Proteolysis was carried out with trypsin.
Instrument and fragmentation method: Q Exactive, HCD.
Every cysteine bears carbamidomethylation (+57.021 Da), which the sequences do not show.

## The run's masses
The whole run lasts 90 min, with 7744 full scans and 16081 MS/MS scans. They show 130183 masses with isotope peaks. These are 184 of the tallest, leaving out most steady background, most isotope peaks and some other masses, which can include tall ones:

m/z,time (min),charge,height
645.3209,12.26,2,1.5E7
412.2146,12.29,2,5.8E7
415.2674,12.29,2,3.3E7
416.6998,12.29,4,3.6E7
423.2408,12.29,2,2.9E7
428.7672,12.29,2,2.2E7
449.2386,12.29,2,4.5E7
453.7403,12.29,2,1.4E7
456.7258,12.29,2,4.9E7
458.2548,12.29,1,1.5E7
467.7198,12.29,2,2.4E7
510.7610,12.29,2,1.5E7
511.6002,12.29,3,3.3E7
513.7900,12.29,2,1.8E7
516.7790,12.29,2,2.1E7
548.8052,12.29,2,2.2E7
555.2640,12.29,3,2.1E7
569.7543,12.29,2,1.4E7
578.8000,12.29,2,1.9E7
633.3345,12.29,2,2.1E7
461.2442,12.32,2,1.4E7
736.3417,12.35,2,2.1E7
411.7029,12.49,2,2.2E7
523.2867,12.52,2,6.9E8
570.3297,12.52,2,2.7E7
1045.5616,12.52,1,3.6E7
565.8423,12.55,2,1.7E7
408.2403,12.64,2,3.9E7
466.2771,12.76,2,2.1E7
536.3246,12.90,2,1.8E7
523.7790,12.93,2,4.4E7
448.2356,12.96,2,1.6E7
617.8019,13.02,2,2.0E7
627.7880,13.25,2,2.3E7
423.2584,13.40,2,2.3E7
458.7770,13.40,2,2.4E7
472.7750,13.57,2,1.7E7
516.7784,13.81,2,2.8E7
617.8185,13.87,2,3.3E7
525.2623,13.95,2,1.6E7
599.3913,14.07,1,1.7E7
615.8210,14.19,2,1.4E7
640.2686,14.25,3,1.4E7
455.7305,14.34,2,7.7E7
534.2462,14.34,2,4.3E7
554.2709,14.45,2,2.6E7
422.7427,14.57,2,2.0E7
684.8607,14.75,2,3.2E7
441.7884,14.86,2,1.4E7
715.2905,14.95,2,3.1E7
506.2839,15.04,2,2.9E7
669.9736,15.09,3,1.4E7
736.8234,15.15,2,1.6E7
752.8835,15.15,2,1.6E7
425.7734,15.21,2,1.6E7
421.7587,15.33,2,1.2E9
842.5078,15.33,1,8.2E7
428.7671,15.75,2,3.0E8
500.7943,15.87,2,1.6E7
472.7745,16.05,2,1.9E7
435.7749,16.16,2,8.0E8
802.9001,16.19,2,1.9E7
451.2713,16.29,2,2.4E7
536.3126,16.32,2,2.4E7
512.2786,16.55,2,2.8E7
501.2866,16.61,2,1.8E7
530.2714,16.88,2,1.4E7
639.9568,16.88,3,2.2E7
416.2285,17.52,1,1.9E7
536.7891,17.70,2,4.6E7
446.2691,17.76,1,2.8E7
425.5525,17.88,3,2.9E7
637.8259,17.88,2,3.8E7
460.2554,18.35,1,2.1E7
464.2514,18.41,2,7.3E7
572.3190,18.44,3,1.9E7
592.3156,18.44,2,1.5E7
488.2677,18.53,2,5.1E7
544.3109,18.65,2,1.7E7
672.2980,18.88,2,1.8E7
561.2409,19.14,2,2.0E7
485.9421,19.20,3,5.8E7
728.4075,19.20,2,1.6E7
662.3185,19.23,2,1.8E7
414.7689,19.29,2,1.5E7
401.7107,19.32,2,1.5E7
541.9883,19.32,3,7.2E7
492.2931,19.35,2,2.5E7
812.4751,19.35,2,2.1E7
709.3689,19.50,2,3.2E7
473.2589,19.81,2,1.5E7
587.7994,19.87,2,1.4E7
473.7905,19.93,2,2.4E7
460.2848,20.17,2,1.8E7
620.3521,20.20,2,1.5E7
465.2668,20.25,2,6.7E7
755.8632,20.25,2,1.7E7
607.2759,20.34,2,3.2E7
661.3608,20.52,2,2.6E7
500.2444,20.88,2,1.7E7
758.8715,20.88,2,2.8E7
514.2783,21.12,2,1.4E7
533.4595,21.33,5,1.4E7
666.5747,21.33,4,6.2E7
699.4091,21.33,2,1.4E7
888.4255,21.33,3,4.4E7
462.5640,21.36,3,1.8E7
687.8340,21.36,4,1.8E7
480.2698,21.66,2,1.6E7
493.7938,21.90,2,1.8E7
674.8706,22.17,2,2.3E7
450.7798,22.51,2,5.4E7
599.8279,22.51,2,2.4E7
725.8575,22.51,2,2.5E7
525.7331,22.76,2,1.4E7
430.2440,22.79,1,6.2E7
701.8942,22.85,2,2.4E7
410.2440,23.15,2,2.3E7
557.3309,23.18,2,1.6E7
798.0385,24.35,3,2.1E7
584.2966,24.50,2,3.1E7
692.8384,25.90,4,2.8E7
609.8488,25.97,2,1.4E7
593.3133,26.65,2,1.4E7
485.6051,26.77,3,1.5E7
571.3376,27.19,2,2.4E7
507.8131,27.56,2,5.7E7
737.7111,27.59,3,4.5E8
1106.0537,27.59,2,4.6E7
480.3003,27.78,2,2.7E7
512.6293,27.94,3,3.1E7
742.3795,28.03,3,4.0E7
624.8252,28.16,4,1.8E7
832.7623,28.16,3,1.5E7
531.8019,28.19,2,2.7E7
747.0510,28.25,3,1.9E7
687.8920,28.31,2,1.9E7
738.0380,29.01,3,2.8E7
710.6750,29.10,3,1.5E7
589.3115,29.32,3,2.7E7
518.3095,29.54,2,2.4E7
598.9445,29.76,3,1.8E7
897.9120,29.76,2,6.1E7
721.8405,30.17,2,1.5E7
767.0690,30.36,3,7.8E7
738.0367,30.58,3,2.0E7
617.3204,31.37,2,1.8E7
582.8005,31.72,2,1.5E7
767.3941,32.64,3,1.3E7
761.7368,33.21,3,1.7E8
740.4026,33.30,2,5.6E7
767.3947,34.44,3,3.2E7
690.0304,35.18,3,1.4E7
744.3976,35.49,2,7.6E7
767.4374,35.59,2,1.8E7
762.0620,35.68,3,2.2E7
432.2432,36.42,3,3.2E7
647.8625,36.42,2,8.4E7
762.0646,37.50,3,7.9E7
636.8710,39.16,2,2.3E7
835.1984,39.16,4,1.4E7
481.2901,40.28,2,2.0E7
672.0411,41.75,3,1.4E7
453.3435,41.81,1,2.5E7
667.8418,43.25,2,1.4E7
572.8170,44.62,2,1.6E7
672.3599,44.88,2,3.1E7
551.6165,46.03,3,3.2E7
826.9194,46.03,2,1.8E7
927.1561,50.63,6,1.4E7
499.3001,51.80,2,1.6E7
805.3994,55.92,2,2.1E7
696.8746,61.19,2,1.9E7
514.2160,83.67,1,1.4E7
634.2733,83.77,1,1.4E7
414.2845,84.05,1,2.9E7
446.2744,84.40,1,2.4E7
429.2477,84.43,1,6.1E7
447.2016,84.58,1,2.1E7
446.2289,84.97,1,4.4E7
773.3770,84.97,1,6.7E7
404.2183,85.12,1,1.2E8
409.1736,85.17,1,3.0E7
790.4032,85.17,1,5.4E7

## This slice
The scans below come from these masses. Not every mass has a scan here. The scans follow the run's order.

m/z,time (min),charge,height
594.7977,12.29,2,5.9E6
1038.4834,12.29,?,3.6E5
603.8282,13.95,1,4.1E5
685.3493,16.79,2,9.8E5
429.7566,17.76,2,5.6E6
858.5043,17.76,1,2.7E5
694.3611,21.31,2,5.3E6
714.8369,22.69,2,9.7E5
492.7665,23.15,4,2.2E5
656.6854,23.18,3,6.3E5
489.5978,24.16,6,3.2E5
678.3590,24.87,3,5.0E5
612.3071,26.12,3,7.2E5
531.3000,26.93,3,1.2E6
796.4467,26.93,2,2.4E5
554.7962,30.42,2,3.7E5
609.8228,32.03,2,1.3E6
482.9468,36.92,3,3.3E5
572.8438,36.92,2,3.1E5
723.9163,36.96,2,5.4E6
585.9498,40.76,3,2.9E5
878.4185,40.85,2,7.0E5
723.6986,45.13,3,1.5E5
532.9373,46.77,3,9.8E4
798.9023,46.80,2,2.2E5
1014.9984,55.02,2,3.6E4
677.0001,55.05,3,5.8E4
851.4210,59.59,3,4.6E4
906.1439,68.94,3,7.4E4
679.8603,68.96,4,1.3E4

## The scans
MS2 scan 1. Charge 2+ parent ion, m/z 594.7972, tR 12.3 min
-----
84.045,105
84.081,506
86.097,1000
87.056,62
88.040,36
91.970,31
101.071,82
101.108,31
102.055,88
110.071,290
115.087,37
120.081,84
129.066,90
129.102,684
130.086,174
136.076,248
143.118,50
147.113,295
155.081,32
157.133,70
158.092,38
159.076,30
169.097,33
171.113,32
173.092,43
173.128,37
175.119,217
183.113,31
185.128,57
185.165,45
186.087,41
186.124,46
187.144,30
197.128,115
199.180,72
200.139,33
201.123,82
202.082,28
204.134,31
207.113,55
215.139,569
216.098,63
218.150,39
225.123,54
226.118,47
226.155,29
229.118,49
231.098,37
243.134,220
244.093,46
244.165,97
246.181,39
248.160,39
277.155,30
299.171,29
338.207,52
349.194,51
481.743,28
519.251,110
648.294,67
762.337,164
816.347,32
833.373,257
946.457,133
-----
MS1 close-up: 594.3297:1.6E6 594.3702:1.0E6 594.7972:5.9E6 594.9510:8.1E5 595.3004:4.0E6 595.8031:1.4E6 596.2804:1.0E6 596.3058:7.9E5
Fragment ions:
| m/z | ion |
|---|---|
| 84.045 | imm E-H2O |
| 86.097 | imm L/I |
| 87.056 | imm N |
| 101.071 | imm Q |
| 102.055 | a1 |
| 157.133 | internal-IA-CO |
| 158.092 | y1-NH3 |
| 175.119 | y1 |
| 185.128 | internal-IA |
| 186.087 | internal-AN |
| 215.139 | a2 |
| 216.098 | internal-SQ |
| 225.123 | b2-H2O |
| 243.134 | b2 |
| 244.093 | internal-NE |
| 299.171 | internal-IAN |
| 338.207 | b3-H2O |
| 519.251 | y4 |
| 648.294 | y5 |
| 762.337 | y6 |
| 816.347 | y7-NH3 |
| 833.373 | y7 |
| 946.457 | y8 |
Assignment: EIIANESQER
Estimated confidence: 0.99

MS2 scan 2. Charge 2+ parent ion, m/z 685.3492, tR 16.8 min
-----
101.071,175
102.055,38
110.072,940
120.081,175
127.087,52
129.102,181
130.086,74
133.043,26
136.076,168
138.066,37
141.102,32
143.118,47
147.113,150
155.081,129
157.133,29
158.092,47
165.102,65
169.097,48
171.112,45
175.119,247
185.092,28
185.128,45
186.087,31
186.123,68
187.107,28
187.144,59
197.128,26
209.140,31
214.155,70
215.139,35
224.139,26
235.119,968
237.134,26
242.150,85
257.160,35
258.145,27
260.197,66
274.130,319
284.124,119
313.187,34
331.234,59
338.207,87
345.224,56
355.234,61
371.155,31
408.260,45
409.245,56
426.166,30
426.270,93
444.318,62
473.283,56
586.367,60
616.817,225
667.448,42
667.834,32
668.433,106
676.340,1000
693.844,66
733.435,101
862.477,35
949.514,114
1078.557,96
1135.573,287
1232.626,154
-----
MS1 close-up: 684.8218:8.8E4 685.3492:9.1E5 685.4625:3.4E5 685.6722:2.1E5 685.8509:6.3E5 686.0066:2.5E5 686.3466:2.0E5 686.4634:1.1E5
Fragment ions: -
Assignment: unknown

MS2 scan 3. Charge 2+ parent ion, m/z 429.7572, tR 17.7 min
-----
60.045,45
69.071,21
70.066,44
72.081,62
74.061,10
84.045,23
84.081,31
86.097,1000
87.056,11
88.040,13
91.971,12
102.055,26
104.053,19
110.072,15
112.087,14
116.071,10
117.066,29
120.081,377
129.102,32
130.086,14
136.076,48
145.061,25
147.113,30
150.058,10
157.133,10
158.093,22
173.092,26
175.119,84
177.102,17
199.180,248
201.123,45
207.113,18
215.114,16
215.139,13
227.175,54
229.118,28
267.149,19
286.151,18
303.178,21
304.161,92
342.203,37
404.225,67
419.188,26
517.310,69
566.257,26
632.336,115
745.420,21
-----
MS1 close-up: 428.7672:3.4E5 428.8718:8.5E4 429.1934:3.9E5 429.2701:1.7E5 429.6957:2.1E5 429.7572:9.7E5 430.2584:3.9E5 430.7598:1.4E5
Fragment ions:
| m/z | ion |
|---|---|
| 74.061 | imm T |
| 86.097 | imm L/I |
| 88.040 | imm D |
| 112.087 | imm R-NH3 |
| 158.093 | y1-NH3 |
| 173.092 | internal-TA |
| 175.119 | y1 |
| 199.180 | a2 |
| 201.123 | internal-LD-CO |
| 215.114 | y2-NH3 |
| 215.139 | internal-IT |
| 227.175 | b2 |
| 229.118 | internal-LD |
| 286.151 | y3-NH3 |
| 303.178 | y3 |
| 342.203 | b3 |
| 404.225 | y4 |
| 517.310 | y5 |
| 632.336 | y6 |
| 745.420 | y7 |
Assignment: ILDITAGR
Estimated confidence: 0.99

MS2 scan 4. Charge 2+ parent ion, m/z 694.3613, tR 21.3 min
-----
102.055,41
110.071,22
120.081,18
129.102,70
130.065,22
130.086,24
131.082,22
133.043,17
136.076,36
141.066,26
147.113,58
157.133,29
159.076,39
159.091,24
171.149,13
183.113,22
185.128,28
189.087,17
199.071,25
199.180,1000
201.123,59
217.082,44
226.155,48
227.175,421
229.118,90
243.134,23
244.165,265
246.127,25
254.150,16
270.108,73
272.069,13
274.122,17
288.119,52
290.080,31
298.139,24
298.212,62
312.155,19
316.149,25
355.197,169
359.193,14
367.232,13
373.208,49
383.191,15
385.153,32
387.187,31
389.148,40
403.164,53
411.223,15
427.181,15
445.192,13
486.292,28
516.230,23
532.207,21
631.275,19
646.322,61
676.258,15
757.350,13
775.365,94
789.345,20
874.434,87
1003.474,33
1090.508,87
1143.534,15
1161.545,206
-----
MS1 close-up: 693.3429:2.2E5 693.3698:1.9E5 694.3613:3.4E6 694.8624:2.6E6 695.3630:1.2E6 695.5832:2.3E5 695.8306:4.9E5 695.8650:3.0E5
Fragment ions:
| m/z | ion |
|---|---|
| 102.055 | imm E |
| 129.102 | y1-H2O |
| 130.086 | y1-NH3 |
| 131.082 | internal-AS-CO |
| 133.043 | imm C(cam) |
| 141.066 | internal-AS-H2O |
| 147.113 | y1 |
| 157.133 | internal-IA-CO |
| 159.076 | internal-AS |
| 185.128 | internal-IA |
| 189.087 | internal-SE-CO |
| 199.071 | internal-SE-H2O |
| 199.180 | a2 |
| 201.123 | internal-EV-CO |
| 217.082 | internal-SE |
| 226.155 | y2-H2O |
| 227.175 | b2 |
| 229.118 | internal-EV |
| 243.134 | internal-IE |
| 244.165 | y2 |
| 246.127 | internal-CI-CO |
| 270.108 | internal-ASE-H2O |
| 272.069 | internal-EC-H2O |
| 274.122 | internal-CI |
| 288.119 | internal-ASE |
| 290.080 | internal-EC |
| 298.139 | internal-SEV-H2O |
| 298.212 | b3 |
| 316.149 | internal-SEV |
| 355.197 | y3-H2O |
| 367.232 | b4-H2O |
| 373.208 | y3 |
| 385.153 | internal-ECI-H2O |
| 387.187 | internal-ASEV |
| 389.148 | internal-VEC |
| 403.164 | internal-ECI |
| 445.192 | internal-SEVE |
| 486.292 | y4 |
| 532.207 | internal-ECIE |
| 646.322 | y5 |
| 757.350 | y6-H2O |
| 775.365 | y6 |
| 874.434 | y7 |
| 1003.474 | y8 |
| 1090.508 | y9 |
| 1143.534 | y10-H2O |
| 1161.545 | y10 |
Assignment: LIASEVECIEPK
Estimated confidence: 0.99

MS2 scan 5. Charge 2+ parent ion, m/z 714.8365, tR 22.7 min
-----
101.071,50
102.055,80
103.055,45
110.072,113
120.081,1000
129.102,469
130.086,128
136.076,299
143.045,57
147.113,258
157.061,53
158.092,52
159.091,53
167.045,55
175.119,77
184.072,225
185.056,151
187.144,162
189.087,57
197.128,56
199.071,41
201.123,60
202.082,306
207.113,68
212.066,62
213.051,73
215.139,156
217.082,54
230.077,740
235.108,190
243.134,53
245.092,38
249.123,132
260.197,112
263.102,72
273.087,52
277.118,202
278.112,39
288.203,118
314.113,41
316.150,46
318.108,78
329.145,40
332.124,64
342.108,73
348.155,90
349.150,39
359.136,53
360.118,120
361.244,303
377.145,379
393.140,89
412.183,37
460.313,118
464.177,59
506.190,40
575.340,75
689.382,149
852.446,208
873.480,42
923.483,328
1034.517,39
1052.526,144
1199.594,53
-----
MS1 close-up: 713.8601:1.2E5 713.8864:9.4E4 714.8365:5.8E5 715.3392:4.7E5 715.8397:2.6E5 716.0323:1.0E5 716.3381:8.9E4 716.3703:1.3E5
Fragment ions:
| m/z | ion |
|---|---|
| 102.055 | imm E |
| 120.081 | imm F |
| 129.102 | y1-H2O |
| 130.086 | y1-NH3 |
| 136.076 | imm Y |
| 147.113 | y1 |
| 187.144 | internal-TL-CO |
| 197.128 | internal-TL-H2O |
| 201.123 | internal-VT |
| 202.082 | a2 |
| 207.113 | internal-AY-CO |
| 212.066 | b2-H2O |
| 213.051 | b2-NH3 |
| 215.139 | internal-TL |
| 230.077 | b2 |
| 235.108 | internal-AY |
| 249.123 | internal-FE-CO |
| 260.197 | y2 |
| 263.102 | internal-DF |
| 277.118 | internal-FE |
| 278.112 | internal-YN |
| 316.150 | internal-DVT |
| 329.145 | internal-NDV |
| 348.155 | internal-FEA |
| 349.150 | a3 |
| 359.136 | b3-H2O |
| 360.118 | b3-NH3 |
| 361.244 | y3 |
| 377.145 | b3 |
| 393.140 | internal-YND |
| 460.313 | y4 |
| 464.177 | internal-AYND |
| 506.190 | b4 |
| 575.340 | y5 |
| 689.382 | y6 |
| 852.446 | y7 |
| 923.483 | y8 |
| 1034.517 | y9-H2O |
| 1052.526 | y9 |
| 1199.594 | y10 |
Assignment: NDFEAYNDVTLK
Estimated confidence: 0.99

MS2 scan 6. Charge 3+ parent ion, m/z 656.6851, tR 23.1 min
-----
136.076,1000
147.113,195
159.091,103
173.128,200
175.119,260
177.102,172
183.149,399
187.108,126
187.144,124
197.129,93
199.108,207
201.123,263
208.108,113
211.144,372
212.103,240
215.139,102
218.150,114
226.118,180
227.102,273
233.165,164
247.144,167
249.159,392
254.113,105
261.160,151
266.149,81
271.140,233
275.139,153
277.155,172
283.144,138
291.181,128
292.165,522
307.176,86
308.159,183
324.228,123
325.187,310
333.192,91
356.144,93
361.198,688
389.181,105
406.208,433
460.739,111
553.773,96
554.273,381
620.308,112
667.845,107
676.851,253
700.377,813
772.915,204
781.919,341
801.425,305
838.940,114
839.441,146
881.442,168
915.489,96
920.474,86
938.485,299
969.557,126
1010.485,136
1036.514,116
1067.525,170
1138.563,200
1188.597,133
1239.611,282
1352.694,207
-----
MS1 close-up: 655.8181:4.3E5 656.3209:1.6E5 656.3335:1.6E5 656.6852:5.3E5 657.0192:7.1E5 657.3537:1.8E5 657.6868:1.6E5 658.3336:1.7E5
Fragment ions:
| m/z | ion |
|---|---|
| 136.076 | imm Y |
| 159.091 | imm W |
| 175.119 | y1 |
| 183.149 | internal-PI-CO |
| 187.144 | internal-LT-CO |
| 197.129 | internal-LT-H2O |
| 199.108 | internal-TP |
| 211.144 | internal-PI |
| 212.103 | internal-NP |
| 215.139 | internal-LT |
| 275.139 | b2-NH3 |
| 292.165 | b2 |
| 324.228 | internal-PIL |
| 325.187 | internal-NPI |
| 361.198 | y2 |
| 389.181 | b3-NH3 |
| 406.208 | b3 |
| 460.739 | y7-H2O++ |
| 620.308 | y10++ |
| 667.845 | y11-H2O++ |
| 676.851 | y11++ |
| 700.377 | y5 |
| 772.915 | y13-H2O++ |
| 781.919 | y13++ |
| 801.425 | y6 |
| 838.940 | y14++ |
| 839.441 | y14++ iso1 |
| 920.474 | y7-H2O |
| 938.485 | y7 |
| 1067.525 | y8 |
| 1138.563 | y9 |
| 1239.611 | y10 |
| 1352.694 | y11 |
Assignment: YKNPILTAEHTPLEWR
Estimated confidence: 0.99

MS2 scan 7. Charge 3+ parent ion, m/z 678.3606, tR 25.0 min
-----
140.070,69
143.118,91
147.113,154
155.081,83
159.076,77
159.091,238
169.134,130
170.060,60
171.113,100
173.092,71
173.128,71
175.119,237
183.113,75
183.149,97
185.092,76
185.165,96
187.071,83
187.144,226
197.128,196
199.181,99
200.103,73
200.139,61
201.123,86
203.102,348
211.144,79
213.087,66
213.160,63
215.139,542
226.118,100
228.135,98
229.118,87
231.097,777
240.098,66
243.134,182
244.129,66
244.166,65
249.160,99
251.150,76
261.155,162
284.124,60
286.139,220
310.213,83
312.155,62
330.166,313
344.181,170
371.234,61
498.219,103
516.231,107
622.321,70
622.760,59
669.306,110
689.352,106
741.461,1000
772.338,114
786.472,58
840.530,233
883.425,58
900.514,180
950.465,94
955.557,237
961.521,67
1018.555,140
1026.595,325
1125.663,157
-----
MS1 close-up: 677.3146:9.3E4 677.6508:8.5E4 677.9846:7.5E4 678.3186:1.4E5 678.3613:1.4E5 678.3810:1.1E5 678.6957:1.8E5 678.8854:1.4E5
Fragment ions:
| m/z | ion |
|---|---|
| 147.113 | y1 |
| 215.139 | a2 |
| 243.134 | b2 |
| 244.129 | y2-NH3 |
| 261.155 | y2 |
| 689.352 | y13++ |
| 961.521 | y9 |
| 1018.555 | y10 |
Assignment: LEQATLDMLGSADKVTVNK
Estimated confidence: 0.90

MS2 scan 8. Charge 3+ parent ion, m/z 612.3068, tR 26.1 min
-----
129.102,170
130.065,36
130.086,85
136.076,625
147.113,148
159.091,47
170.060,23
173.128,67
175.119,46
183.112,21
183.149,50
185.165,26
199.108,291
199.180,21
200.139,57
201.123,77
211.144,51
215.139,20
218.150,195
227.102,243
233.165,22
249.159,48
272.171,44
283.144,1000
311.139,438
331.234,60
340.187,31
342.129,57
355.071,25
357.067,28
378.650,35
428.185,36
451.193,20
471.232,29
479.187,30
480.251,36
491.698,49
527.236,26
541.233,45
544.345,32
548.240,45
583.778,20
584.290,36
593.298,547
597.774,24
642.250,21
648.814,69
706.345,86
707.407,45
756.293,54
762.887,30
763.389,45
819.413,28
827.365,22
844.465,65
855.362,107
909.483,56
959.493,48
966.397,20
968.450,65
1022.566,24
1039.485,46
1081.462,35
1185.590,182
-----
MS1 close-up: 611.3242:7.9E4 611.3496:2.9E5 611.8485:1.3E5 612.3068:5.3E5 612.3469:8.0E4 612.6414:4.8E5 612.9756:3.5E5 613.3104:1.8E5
Fragment ions:
| m/z | ion |
|---|---|
| 129.102 | y1-H2O |
| 130.086 | y1-NH3 |
| 136.076 | imm Y |
| 147.113 | y1 |
| 183.149 | internal-LP-CO |
| 199.108 | internal-PE-CO |
| 200.139 | y2-H2O |
| 201.123 | y2-NH3 |
| 211.144 | internal-LP |
| 218.150 | y2 |
| 227.102 | internal-PE |
| 283.144 | a2 |
| 311.139 | b2 |
| 331.234 | y3 |
| 340.187 | internal-LPE |
| 342.129 | internal-PED |
| 471.232 | y12+++ |
| 479.187 | internal-PEDH |
| 480.251 | y8++ |
| 544.345 | y5 |
| 584.290 | y10-H2O++ |
| 593.298 | y10++ |
| 642.250 | internal-PEDHY |
| 648.814 | y11-H2O++ |
| 706.345 | y12++ |
| 707.407 | y6 |
| 756.293 | internal-PEDHYN |
| 762.887 | y13++ |
| 763.389 | y13++ iso1 |
| 844.465 | y7 |
| 959.493 | y8 |
| 1185.590 | y10 |
Assignment: FYLPEPEDHYNVIAK
Estimated confidence: 0.99

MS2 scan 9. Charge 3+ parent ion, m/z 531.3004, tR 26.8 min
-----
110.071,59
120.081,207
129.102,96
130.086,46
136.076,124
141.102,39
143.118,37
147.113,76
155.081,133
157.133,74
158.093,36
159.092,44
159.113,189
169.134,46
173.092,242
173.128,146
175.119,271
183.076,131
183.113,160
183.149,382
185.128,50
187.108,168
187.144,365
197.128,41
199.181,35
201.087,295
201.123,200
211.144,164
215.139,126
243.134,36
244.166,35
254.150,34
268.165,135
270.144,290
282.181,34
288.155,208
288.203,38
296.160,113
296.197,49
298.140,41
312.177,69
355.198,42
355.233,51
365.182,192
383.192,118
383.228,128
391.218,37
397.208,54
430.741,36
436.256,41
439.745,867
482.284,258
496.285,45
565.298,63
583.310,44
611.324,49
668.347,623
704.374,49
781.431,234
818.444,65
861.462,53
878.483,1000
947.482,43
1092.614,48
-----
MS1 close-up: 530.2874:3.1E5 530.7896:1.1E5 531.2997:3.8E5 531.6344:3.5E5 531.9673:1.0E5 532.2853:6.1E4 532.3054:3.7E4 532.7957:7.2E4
Fragment ions:
| m/z | ion |
|---|---|
| 110.071 | imm H |
| 157.133 | internal-AL-CO |
| 158.093 | y1-NH3 |
| 159.113 | internal-SV-CO |
| 173.092 | a2 |
| 173.128 | internal-LS-CO |
| 175.119 | y1 |
| 183.076 | b2-H2O |
| 183.113 | internal-LS-H2O |
| 183.149 | internal-IP-CO |
| 185.128 | internal-AL |
| 187.108 | internal-SV |
| 187.144 | internal-TI-CO |
| 197.128 | internal-TI-H2O |
| 201.087 | b2 |
| 201.123 | internal-LS |
| 211.144 | internal-IP |
| 215.139 | internal-TI |
| 268.165 | internal-PLG |
| 270.144 | internal-SVT-H2O |
| 288.155 | internal-SVT |
| 296.160 | b3-H2O |
| 312.177 | y2 |
| 383.192 | b4-H2O |
| 391.218 | y7++ |
| 397.208 | internal-PLGE |
| 430.741 | y8-H2O++ |
| 439.745 | y8++ |
| 482.284 | y4 |
| 496.285 | y9++ |
| 583.310 | b6-H2O |
| 611.324 | y5 |
| 668.347 | y6 |
| 781.431 | y7 |
| 861.462 | y8-NH3 |
| 878.483 | y8 |
| 1092.614 | y10 |
Assignment: EALSVTIPLGEGIHR
Estimated confidence: 0.99

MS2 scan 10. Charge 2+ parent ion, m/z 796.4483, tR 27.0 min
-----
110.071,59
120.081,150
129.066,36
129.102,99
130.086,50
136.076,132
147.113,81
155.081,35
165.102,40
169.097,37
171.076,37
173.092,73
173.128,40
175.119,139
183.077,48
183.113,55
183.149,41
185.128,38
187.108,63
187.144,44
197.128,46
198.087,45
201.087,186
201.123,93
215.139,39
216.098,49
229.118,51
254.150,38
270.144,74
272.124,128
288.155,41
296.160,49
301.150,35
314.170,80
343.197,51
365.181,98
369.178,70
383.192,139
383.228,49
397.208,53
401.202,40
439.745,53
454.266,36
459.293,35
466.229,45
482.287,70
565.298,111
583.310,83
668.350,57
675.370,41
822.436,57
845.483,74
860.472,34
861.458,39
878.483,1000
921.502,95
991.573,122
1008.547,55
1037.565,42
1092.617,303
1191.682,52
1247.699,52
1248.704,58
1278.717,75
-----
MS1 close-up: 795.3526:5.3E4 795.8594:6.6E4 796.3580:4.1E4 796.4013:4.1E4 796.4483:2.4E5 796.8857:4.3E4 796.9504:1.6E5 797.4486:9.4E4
Same neutral mass as scan 9, at another charge and at about the same time. The peaks in common include that scan's b2, y1, y4, y6, y8, y8++ and y10.
Fragment ions:
| m/z | ion |
|---|---|
| 110.071 | imm H |
| 169.097 | internal-SV-H2O |
| 173.092 | a2 |
| 173.128 | internal-LS-CO |
| 175.119 | y1 |
| 183.077 | b2-H2O |
| 183.113 | internal-LS-H2O |
| 185.128 | internal-AL |
| 187.108 | internal-SV |
| 187.144 | internal-TI-CO |
| 197.128 | internal-TI-H2O |
| 201.087 | b2 |
| 201.123 | internal-LS |
| 215.139 | internal-TI |
| 270.144 | internal-SVT-H2O |
| 288.155 | internal-SVT |
| 296.160 | b3-H2O |
| 314.170 | b3 |
| 383.192 | b4-H2O |
| 397.208 | internal-PLGE |
| 401.202 | b4 |
| 439.745 | y8++ |
| 482.287 | y4 |
| 583.310 | b6-H2O |
| 668.350 | y6 |
| 860.472 | y8-H2O |
| 861.458 | y8-NH3 |
| 878.483 | y8 |
| 991.573 | y9 |
| 1092.617 | y10 |
| 1191.682 | y11 |
| 1278.717 | y12 |
Assignment: EALSVTIPLGEGIHR
Estimated confidence: 0.99

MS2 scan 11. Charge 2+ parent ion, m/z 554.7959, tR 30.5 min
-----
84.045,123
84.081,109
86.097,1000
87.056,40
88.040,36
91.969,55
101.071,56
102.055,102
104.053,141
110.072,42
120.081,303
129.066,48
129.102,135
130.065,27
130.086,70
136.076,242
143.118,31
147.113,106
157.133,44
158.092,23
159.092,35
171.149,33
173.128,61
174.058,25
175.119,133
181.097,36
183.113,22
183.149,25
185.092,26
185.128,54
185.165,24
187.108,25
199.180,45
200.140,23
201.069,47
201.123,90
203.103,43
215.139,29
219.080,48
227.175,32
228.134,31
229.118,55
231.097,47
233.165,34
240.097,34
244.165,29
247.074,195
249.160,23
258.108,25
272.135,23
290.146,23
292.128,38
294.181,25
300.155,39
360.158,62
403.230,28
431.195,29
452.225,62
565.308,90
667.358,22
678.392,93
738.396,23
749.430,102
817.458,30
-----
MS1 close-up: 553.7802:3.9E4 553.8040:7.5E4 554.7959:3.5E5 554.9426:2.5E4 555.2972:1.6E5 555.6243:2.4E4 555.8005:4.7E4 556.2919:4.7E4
Fragment ions:
| m/z | ion |
|---|---|
| 86.097 | imm L/I |
| 87.056 | imm N |
| 88.040 | imm D |
| 104.053 | imm M |
| 136.076 | imm Y |
| 157.133 | internal-IA-CO |
| 158.092 | y1-NH3 |
| 175.119 | y1 |
| 185.128 | internal-IA |
| 199.180 | internal-LL-CO |
| 201.123 | internal-DI-CO |
| 219.080 | a2 |
| 227.175 | internal-LL |
| 229.118 | internal-DI |
| 247.074 | b2 |
| 272.135 | y2-NH3 |
| 300.155 | internal-DIA |
| 360.158 | b3 |
| 431.195 | b4 |
| 452.225 | y3 |
| 565.308 | y4 |
| 678.392 | y5 |
| 749.430 | y6 |
Assignment: MDIALLYNR
Estimated confidence: 0.99

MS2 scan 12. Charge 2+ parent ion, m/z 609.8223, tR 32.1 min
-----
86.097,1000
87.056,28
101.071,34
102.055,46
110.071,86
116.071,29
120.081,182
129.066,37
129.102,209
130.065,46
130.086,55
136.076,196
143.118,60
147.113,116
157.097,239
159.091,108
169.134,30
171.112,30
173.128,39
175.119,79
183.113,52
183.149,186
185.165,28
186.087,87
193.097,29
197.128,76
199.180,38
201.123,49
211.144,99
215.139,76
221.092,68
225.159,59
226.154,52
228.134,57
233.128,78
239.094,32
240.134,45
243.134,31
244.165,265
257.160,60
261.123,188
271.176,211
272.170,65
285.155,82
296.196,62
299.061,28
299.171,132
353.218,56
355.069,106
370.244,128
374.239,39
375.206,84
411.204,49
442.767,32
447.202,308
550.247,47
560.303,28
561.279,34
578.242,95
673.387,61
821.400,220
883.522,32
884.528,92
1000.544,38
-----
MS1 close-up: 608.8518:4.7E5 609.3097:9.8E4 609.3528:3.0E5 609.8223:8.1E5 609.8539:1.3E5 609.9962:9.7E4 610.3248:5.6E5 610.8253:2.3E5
Fragment ions:
| m/z | ion |
|---|---|
| 86.097 | imm L/I |
| 101.071 | internal-GA-CO |
| 129.066 | internal-GA |
| 129.102 | a2 |
| 130.086 | y1-NH3 |
| 136.076 | imm Y |
| 143.118 | internal-GL-CO |
| 147.113 | y1 |
| 157.097 | b2 |
| 159.091 | imm W |
| 171.112 | internal-GL |
| 183.149 | internal-LP-CO |
| 186.087 | internal-GAG |
| 211.144 | internal-LP |
| 226.154 | y2-H2O |
| 228.134 | b3 |
| 233.128 | internal-PY-CO |
| 244.165 | y2 |
| 257.160 | a4 |
| 261.123 | internal-PY |
| 285.155 | b4 |
| 299.171 | internal-GAGL |
| 375.206 | y3 |
| 411.204 | y6++ |
| 447.202 | internal-PYW |
| 561.279 | y4 |
| 578.242 | internal-PYWM |
| 821.400 | y6 |
Assignment: VGAGLPYWMPK
Estimated confidence: 0.99

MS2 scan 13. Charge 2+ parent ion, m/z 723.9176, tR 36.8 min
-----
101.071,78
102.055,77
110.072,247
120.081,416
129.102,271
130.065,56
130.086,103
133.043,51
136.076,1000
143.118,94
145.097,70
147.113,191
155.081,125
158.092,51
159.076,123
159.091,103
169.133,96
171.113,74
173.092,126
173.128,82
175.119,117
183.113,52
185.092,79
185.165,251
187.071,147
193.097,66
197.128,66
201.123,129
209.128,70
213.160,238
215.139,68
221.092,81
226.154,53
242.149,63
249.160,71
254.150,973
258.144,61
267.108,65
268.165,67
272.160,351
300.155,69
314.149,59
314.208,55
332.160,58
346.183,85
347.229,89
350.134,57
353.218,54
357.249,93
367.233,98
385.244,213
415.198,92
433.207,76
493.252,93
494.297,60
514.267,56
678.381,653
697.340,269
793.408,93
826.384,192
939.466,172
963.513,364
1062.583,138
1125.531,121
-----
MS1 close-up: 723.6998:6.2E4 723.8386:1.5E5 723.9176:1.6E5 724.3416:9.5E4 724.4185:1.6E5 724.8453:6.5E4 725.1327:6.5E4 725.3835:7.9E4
Fragment ions:
| m/z | ion |
|---|---|
| 120.081 | imm F |
| 129.102 | y1-H2O |
| 130.086 | y1-NH3 |
| 143.118 | internal-GL-CO |
| 145.097 | a2 |
| 147.113 | y1 |
| 155.081 | b2-H2O |
| 171.113 | internal-GL |
| 173.092 | b2 |
| 173.128 | internal-TV-CO |
| 183.113 | internal-TV-H2O |
| 185.092 | internal-PS |
| 185.165 | internal-VL-CO |
| 201.123 | internal-TV |
| 213.160 | internal-VL |
| 254.150 | b3-H2O |
| 272.160 | b3 |
| 314.149 | internal-PSF-H2O |
| 314.208 | internal-TVL |
| 332.160 | internal-PSF |
| 347.229 | y3 |
| 357.249 | a4 |
| 367.233 | b4-H2O |
| 385.244 | b4 |
| 433.207 | internal-PSFT |
| 494.297 | y4 |
| 678.381 | y6 |
| 793.408 | y7 |
| 963.513 | y9 |
| 1062.583 | y10 |
Assignment: ATVLVGLDPSFTVK
Estimated confidence: 0.99

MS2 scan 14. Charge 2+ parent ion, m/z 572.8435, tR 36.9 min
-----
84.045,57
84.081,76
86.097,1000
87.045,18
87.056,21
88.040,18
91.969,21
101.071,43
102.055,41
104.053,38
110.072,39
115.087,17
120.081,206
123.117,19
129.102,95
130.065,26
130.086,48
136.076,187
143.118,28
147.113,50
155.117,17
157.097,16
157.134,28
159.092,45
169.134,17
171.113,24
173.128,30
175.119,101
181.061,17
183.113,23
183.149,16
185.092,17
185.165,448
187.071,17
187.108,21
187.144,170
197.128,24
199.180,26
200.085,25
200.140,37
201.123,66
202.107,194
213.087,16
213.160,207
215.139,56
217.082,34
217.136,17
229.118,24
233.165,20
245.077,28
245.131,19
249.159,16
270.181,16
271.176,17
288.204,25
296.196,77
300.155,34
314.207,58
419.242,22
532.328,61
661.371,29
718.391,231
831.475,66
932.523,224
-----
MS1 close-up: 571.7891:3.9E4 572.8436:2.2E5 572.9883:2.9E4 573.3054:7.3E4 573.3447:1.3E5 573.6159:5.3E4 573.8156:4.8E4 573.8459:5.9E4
Fragment ions:
| m/z | ion |
|---|---|
| 84.045 | imm E-H2O |
| 86.097 | imm L/I |
| 102.055 | imm E |
| 104.053 | imm M |
| 143.118 | internal-LG-CO |
| 171.113 | internal-LG |
| 173.128 | internal-VT-CO |
| 175.119 | y1 |
| 183.113 | internal-VT-H2O |
| 185.165 | a2 |
| 187.071 | internal-GE |
| 187.144 | internal-TL-CO |
| 197.128 | internal-TL-H2O |
| 201.123 | internal-VT |
| 213.160 | b2 |
| 215.139 | internal-TL |
| 217.136 | internal-IM-CO |
| 245.131 | internal-IM |
| 271.176 | y2-NH3 |
| 288.204 | y2 |
| 296.196 | b3-H2O |
| 300.155 | internal-LGE |
| 314.207 | b3 |
| 419.242 | y3 |
| 532.328 | y4 |
| 661.371 | y5 |
| 718.391 | y6 |
| 831.475 | y7 |
| 932.523 | y8 |
Assignment: IVTLGEIMLR
Estimated confidence: 0.99

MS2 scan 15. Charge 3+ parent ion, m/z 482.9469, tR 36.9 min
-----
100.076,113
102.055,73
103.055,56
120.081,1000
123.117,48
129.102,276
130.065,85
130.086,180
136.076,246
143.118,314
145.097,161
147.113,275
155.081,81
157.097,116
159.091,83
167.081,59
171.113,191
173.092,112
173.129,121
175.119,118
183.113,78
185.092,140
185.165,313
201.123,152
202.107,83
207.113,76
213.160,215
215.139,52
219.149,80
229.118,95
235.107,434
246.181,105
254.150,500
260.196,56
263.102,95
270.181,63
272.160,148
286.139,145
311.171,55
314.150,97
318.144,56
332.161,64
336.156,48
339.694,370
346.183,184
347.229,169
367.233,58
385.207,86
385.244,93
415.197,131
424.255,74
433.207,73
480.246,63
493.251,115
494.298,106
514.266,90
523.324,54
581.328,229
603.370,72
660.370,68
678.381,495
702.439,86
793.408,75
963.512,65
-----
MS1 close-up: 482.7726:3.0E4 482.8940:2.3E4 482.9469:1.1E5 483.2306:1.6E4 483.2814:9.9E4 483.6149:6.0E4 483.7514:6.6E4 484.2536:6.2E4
The same neutral mass as scan 13, at another charge and at about the same time. The peaks in common include scan 13's b3, b4, y1, y3, y4, y6, y7 and y9.
Fragment ions:
| m/z | ion |
|---|---|
| 120.081 | imm F |
| 129.102 | y1-H2O |
| 130.086 | y1-NH3 |
| 143.118 | internal-GL-CO |
| 145.097 | a2 |
| 147.113 | y1 |
| 155.081 | b2-H2O |
| 157.097 | internal-VG |
| 167.081 | internal-PS-H2O |
| 171.113 | internal-GL |
| 173.092 | b2 |
| 173.129 | internal-TV-CO |
| 183.113 | internal-TV-H2O |
| 185.092 | internal-PS |
| 185.165 | internal-VL-CO |
| 201.123 | internal-TV |
| 207.113 | internal-SF-CO |
| 213.160 | internal-VL |
| 229.118 | internal-LD |
| 235.107 | internal-SF |
| 246.181 | y2 |
| 254.150 | b3-H2O |
| 270.181 | internal-LVG |
| 272.160 | b3 |
| 286.139 | internal-GLD |
| 314.150 | internal-PSF-H2O |
| 318.144 | internal-SFT-H2O |
| 332.161 | internal-PSF |
| 336.156 | internal-SFT |
| 339.694 | y6++ |
| 347.229 | y3 |
| 367.233 | b4-H2O |
| 385.207 | internal-VGLD |
| 385.244 | b4 |
| 433.207 | internal-PSFT |
| 494.298 | y4 |
| 523.324 | b6-H2O |
| 581.328 | y5 |
| 660.370 | y6-H2O |
| 678.381 | y6 |
| 793.408 | y7 |
| 963.512 | y9 |
Assignment: ATVLVGLDPSFTVK
Estimated confidence: 0.99

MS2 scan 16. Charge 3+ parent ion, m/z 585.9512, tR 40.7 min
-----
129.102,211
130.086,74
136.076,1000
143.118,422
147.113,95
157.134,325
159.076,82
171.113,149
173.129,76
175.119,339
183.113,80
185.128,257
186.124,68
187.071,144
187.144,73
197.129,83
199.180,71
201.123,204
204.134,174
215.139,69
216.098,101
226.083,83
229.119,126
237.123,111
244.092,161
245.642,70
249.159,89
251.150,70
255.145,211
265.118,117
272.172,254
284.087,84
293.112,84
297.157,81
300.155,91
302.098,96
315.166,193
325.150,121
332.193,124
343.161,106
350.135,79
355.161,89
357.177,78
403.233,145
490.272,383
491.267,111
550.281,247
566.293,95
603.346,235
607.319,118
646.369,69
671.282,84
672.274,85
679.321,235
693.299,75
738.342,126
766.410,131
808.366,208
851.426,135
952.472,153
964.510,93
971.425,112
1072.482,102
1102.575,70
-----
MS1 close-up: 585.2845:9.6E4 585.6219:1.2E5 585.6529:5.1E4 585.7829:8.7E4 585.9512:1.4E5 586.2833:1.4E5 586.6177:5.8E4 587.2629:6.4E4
Fragment ions:
| m/z | ion |
|---|---|
| 136.076 | imm Y |
| 143.118 | a2 |
| 171.113 | b2 |
| 175.119 | y1 |
| 255.145 | y2-NH3 |
| 272.172 | y2 |
| 284.087 | internal-EGD-H2O |
| 300.155 | b3 |
| 302.098 | internal-EGD |
| 357.177 | b4 |
| 550.281 | y4 |
| 679.321 | y5 |
| 808.366 | y6 |
| 971.425 | y7 |
| 1072.482 | y8 |
Assignment: AVEGDVLTYEEFMPR
Estimated confidence: 0.90

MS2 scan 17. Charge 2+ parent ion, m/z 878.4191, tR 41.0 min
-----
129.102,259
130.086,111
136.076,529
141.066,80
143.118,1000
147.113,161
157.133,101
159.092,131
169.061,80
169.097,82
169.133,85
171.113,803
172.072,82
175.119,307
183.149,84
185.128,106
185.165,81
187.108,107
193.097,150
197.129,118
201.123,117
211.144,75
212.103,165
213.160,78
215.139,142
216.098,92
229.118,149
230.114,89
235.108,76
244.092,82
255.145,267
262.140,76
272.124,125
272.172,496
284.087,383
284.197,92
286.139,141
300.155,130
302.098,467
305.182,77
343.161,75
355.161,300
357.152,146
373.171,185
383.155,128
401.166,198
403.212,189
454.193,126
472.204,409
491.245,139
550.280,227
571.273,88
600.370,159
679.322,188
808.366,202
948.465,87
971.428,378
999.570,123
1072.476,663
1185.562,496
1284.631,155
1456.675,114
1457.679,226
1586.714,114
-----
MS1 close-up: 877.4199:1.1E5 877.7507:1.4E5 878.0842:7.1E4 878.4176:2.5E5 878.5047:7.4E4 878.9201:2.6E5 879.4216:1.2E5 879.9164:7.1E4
Same neutral mass as scan 16, in a different charge state and at about the same time. Shared peaks include that scan's b3, y1, y2, y4, y5, y6, y7 and y8.
Fragment ions:
| m/z | ion |
|---|---|
| 136.076 | imm Y |
| 143.118 | a2 |
| 171.113 | b2 |
| 175.119 | y1 |
| 185.165 | internal-VL-CO |
| 197.129 | internal-LT-H2O |
| 201.123 | internal-VE-CO |
| 213.160 | internal-VL |
| 215.139 | internal-LT |
| 229.118 | internal-VE |
| 255.145 | y2-NH3 |
| 272.124 | internal-GDV |
| 272.172 | y2 |
| 284.087 | internal-EGD-H2O |
| 286.139 | internal-VEG |
| 300.155 | b3 |
| 302.098 | internal-EGD |
| 401.166 | internal-VEGD |
| 403.212 | y3 |
| 454.193 | b5-H2O |
| 472.204 | b5 |
| 550.280 | y4 |
| 571.273 | b6 |
| 679.322 | y5 |
| 808.366 | y6 |
| 948.465 | b9 |
| 971.428 | y7 |
| 1072.476 | y8 |
| 1185.562 | y9 |
| 1284.631 | y10 |
| 1456.675 | y12 |
Assignment: AVEGDVLTYEEFMPR
Estimated confidence: 0.99

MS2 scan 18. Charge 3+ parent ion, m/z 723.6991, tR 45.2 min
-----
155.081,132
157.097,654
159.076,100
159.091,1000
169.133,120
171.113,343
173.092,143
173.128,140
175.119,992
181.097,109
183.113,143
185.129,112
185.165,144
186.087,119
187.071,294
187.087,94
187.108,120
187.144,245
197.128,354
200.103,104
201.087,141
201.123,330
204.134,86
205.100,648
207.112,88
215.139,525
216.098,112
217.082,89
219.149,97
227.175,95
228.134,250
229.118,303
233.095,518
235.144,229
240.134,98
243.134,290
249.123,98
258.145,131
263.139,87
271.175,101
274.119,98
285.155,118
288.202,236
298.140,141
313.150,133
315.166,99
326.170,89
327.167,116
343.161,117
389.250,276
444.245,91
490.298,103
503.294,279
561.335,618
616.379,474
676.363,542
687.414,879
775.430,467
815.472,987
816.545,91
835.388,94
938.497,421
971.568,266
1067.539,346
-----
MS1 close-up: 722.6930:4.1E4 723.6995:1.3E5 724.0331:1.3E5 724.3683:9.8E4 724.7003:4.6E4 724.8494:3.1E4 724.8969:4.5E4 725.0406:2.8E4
Fragment ions:
| m/z | ion |
|---|---|
| 175.119 | y1 |
| 205.100 | a2 |
| 233.095 | b2 |
| 271.175 | y2-NH3 |
| 288.202 | y2 |
| 343.161 | internal-GEGV |
| 389.250 | y3 |
| 490.298 | y4 |
| 561.335 | y5 |
| 676.363 | y6 |
| 775.430 | y7 |
| 938.497 | y8 |
| 1067.539 | y9 |
Assignment: TMITAEGEGVIEYVDATTIR
Estimated confidence: 0.99

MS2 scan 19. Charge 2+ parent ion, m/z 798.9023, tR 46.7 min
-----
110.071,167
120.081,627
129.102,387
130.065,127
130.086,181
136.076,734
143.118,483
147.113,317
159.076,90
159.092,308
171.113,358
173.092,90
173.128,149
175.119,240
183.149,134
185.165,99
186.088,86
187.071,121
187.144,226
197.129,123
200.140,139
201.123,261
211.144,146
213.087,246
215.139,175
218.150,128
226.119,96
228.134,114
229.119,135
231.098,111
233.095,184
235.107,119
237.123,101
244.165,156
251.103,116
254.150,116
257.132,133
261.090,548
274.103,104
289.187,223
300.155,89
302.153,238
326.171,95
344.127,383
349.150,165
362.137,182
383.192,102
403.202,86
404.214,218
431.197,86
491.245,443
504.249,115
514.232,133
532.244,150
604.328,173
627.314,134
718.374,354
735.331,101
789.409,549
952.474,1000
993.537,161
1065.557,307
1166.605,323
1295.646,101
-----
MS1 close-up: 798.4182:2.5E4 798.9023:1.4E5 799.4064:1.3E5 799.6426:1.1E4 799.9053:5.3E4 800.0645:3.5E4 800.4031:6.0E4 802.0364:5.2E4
Fragment ions:
| m/z | ion |
|---|---|
| 129.102 | y1-H2O |
| 130.086 | y1-NH3 |
| 136.076 | imm Y |
| 143.118 | a2 |
| 147.113 | y1 |
| 159.076 | internal-DA-CO |
| 171.113 | b2 |
| 186.088 | internal-AN |
| 187.071 | internal-DA |
| 187.144 | internal-TI-CO |
| 197.129 | internal-TI-H2O |
| 200.140 | y2-H2O |
| 201.123 | y2-NH3 |
| 213.087 | internal-ET-H2O |
| 215.139 | internal-TI |
| 218.150 | y2 |
| 228.134 | internal-NI |
| 231.098 | internal-ET |
| 233.095 | internal-ME-CO |
| 235.107 | internal-YA |
| 261.090 | internal-ME |
| 274.103 | internal-SDA |
| 289.187 | y3 |
| 302.153 | b3 |
| 344.127 | internal-MET-H2O |
| 349.150 | internal-YAN |
| 362.137 | internal-MET |
| 403.202 | a4 |
| 404.214 | y4 |
| 431.197 | b4 |
| 491.245 | y5 |
| 504.249 | a5 |
| 514.232 | b5-H2O |
| 532.244 | b5 |
| 604.328 | y6 |
| 627.314 | b6-H2O |
| 718.374 | y7 |
| 789.409 | y8 |
| 952.474 | y9 |
| 1065.557 | y10 |
| 1166.605 | y11 |
| 1295.646 | y12 |
Assignment: GIMETIYANISDAAK
Estimated confidence: 0.99

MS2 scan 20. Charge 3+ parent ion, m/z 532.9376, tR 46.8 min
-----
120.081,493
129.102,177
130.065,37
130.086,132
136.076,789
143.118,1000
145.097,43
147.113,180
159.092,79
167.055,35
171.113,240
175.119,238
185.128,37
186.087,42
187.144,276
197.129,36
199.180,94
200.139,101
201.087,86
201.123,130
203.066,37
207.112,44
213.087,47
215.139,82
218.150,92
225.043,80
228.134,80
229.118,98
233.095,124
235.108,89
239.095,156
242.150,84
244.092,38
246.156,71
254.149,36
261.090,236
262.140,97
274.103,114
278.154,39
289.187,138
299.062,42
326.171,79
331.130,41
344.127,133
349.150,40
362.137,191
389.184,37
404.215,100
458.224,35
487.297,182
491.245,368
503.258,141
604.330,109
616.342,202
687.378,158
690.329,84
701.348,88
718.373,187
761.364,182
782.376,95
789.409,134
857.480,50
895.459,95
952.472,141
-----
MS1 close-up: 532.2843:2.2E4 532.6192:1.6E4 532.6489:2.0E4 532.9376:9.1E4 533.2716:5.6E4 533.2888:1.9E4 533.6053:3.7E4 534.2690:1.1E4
Same neutral mass as scan 19, in a different charge state and at about the same time. Shared peaks include that scan's y2, y3, y4, y5, y6, y7, y8 and y9.
Fragment ions:
| m/z | ion |
|---|---|
| 129.102 | y1-H2O |
| 130.086 | y1-NH3 |
| 136.076 | imm Y |
| 143.118 | a2 |
| 145.097 | y3++ |
| 147.113 | y1 |
| 171.113 | b2 |
| 186.087 | internal-AN |
| 187.144 | internal-TI-CO |
| 197.129 | internal-TI-H2O |
| 200.139 | y2-H2O |
| 201.123 | y2-NH3 |
| 203.066 | internal-SD |
| 207.112 | internal-YA-CO |
| 215.139 | internal-TI |
| 218.150 | y2 |
| 228.134 | internal-NI |
| 233.095 | internal-ME-CO |
| 235.108 | internal-YA |
| 261.090 | internal-ME |
| 274.103 | internal-SDA |
| 289.187 | y3 |
| 344.127 | internal-MET-H2O |
| 349.150 | internal-YAN |
| 362.137 | internal-MET |
| 404.215 | y4 |
| 491.245 | y5 |
| 604.330 | y6 |
| 701.348 | y7-NH3 |
| 718.373 | y7 |
| 789.409 | y8 |
| 952.472 | y9 |
Assignment: GIMETIYANISDAAK
Estimated confidence: 0.99

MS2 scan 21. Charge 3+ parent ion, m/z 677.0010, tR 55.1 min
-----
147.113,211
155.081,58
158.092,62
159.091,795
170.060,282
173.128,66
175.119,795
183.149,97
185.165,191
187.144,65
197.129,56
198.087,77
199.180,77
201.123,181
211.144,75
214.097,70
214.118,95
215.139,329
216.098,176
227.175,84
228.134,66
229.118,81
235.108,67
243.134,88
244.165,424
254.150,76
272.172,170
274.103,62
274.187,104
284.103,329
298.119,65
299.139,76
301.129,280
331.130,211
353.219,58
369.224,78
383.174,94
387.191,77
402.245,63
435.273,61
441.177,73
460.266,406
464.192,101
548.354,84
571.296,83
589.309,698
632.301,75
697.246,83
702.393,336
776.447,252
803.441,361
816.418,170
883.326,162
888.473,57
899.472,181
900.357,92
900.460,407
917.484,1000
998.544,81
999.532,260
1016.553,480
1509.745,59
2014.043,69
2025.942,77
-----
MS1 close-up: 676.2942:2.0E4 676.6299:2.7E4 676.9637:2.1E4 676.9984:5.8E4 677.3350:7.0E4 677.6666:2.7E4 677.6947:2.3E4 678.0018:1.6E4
Fragment ions:
| m/z | ion |
|---|---|
| 158.092 | y1-NH3 |
| 159.091 | imm W |
| 175.119 | y1 |
| 187.144 | internal-TL-CO |
| 197.129 | internal-TL-H2O |
| 198.087 | internal-NT-H2O |
| 214.118 | internal-VN |
| 215.139 | internal-TL |
| 216.098 | internal-NT |
| 243.134 | internal-LE |
| 274.103 | internal-SDA |
| 274.187 | y2 |
| 284.103 | b2-NH3 |
| 301.129 | b2 |
| 441.177 | internal-NYY |
| 460.266 | y3 |
| 464.192 | b3 |
| 571.296 | y4-H2O |
| 589.309 | y4 |
| 702.393 | y5 |
| 803.441 | y6 |
| 883.326 | b7-NH3 |
| 899.472 | y7-H2O |
| 900.357 | b7 |
| 900.460 | y7-NH3 |
| 917.484 | y7 |
| 998.544 | y8-H2O |
| 999.532 | y8-NH3 |
| 1016.553 | y8 |
Assignment: WNYYSDAIVNTLEWVR
Estimated confidence: 0.99

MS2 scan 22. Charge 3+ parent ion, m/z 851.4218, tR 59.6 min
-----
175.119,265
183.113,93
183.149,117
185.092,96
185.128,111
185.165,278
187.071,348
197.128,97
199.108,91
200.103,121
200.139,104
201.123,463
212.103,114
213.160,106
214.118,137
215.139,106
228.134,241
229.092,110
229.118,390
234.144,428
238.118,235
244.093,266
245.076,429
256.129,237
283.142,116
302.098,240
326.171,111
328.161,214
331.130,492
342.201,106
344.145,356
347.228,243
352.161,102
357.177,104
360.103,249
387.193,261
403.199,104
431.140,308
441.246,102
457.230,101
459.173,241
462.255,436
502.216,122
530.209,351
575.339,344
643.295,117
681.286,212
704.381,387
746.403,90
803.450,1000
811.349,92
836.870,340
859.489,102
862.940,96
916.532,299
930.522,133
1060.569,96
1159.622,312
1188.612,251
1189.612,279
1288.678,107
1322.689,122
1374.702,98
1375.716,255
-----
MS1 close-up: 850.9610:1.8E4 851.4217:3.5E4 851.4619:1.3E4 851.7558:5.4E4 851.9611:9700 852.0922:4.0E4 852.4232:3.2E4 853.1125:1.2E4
Fragment ions:
| m/z | ion |
|---|---|
| 187.071 | b2 |
| 234.144 | y2 |
| 238.118 | internal-PSA-H2O |
| 256.129 | internal-PSA |
| 283.142 | internal-ANP |
| 302.098 | b3 |
| 342.201 | internal-EVL |
| 344.145 | internal-DEV |
| 347.228 | y3 |
| 357.177 | internal-DQI |
| 360.103 | internal-DDE |
| 403.199 | internal-PSAF |
| 431.140 | b4 |
| 457.230 | internal-DEVL |
| 459.173 | internal-DDEV |
| 462.255 | y4 |
| 502.216 | a5 |
| 530.209 | b5 |
| 575.339 | y5 |
| 643.295 | b6 |
| 681.286 | internal-PSAFYD |
| 704.381 | y6 |
| 803.450 | y7 |
| 811.349 | b8-NH3 |
| 862.940 | y15++ |
| 916.532 | y8 |
| 1159.622 | y10 |
| 1322.689 | y11 |
Assignment: ADDEVLANPSAFYDQIVEIDLSK
Estimated confidence: 0.99

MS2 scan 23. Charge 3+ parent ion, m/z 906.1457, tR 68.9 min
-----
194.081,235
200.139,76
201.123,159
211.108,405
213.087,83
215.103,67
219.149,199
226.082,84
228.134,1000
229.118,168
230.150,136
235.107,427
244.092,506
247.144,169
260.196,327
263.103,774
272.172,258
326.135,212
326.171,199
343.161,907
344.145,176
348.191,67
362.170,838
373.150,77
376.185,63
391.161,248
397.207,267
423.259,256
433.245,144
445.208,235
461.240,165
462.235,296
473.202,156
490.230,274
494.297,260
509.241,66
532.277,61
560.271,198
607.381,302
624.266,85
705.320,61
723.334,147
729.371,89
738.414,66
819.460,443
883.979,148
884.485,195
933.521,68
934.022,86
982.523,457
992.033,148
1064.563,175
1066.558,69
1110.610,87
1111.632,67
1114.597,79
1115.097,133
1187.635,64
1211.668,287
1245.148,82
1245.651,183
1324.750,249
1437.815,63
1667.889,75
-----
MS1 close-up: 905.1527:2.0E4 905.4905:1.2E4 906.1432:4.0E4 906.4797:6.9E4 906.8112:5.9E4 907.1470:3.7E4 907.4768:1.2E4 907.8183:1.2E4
Fragment ions:
| m/z | ion |
|---|---|
| 200.139 | a2 |
| 201.123 | internal-DL-CO |
| 211.108 | b2-NH3 |
| 213.087 | internal-PD |
| 215.103 | internal-DV |
| 219.149 | internal-FV-CO |
| 228.134 | b2 |
| 229.118 | internal-DL |
| 230.150 | internal-TK |
| 235.107 | internal-AY |
| 244.092 | internal-QD |
| 247.144 | internal-FV |
| 260.196 | y2 |
| 263.103 | internal-DF |
| 326.135 | b3-NH3 |
| 326.171 | internal-PDI |
| 343.161 | b3 |
| 344.145 | internal-DDL |
| 348.191 | internal-IAY |
| 362.170 | internal-DFV |
| 391.161 | internal-QDF |
| 397.207 | internal-PDIA |
| 423.259 | y3 |
| 461.240 | internal-VFDV |
| 462.235 | a4 |
| 473.202 | b4-NH3 |
| 490.230 | b4 |
| 494.297 | y4 |
| 509.241 | internal-DFVF |
| 560.271 | internal-PDIAY |
| 607.381 | y5 |
| 819.460 | y7 |
| 883.979 | y15++ |
| 884.485 | y15++ iso1 |
| 933.521 | y16++ |
| 934.022 | y16++ iso1 |
| 982.523 | y8 |
| 1064.563 | y18++ |
| 1110.610 | y9 |
| 1187.635 | y20++ |
| 1211.668 | y10 |
| 1245.148 | y21++ |
| 1245.651 | y21++ iso1 |
| 1324.750 | y11 |
| 1667.889 | y14 |
Assignment: VQDFVFDVVDDLLTKYPDIAYIK
Estimated confidence: 0.99

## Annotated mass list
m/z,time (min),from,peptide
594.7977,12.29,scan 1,EIIANESQER
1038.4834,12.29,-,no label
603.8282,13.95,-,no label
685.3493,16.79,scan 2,no label
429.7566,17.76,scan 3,ILDITAGR
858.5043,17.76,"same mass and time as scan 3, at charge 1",ILDITAGR
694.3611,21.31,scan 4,LIASEVECIEPK
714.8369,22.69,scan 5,NDFEAYNDVTLK
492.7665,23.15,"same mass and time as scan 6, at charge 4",YKNPILTAEHTPLEWR
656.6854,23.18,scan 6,YKNPILTAEHTPLEWR
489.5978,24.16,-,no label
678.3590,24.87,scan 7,LEQATLDMLGSADKVTVNK
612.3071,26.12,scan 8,FYLPEPEDHYNVIAK
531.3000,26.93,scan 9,EALSVTIPLGEGIHR
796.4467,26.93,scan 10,EALSVTIPLGEGIHR
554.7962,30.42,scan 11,MDIALLYNR
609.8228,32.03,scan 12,VGAGLPYWMPK
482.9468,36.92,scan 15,ATVLVGLDPSFTVK
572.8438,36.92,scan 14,IVTLGEIMLR
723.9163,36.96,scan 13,ATVLVGLDPSFTVK
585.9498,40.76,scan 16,AVEGDVLTYEEFMPR
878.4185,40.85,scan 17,AVEGDVLTYEEFMPR
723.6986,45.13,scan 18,TMITAEGEGVIEYVDATTIR
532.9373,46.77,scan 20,GIMETIYANISDAAK
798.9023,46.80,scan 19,GIMETIYANISDAAK
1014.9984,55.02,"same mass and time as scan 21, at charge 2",WNYYSDAIVNTLEWVR
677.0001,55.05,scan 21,WNYYSDAIVNTLEWVR
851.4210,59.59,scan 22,ADDEVLANPSAFYDQIVEIDLSK
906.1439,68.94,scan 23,VQDFVFDVVDDLLTKYPDIAYIK
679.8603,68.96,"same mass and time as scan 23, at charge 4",VQDFVFDVVDDLLTKYPDIAYIK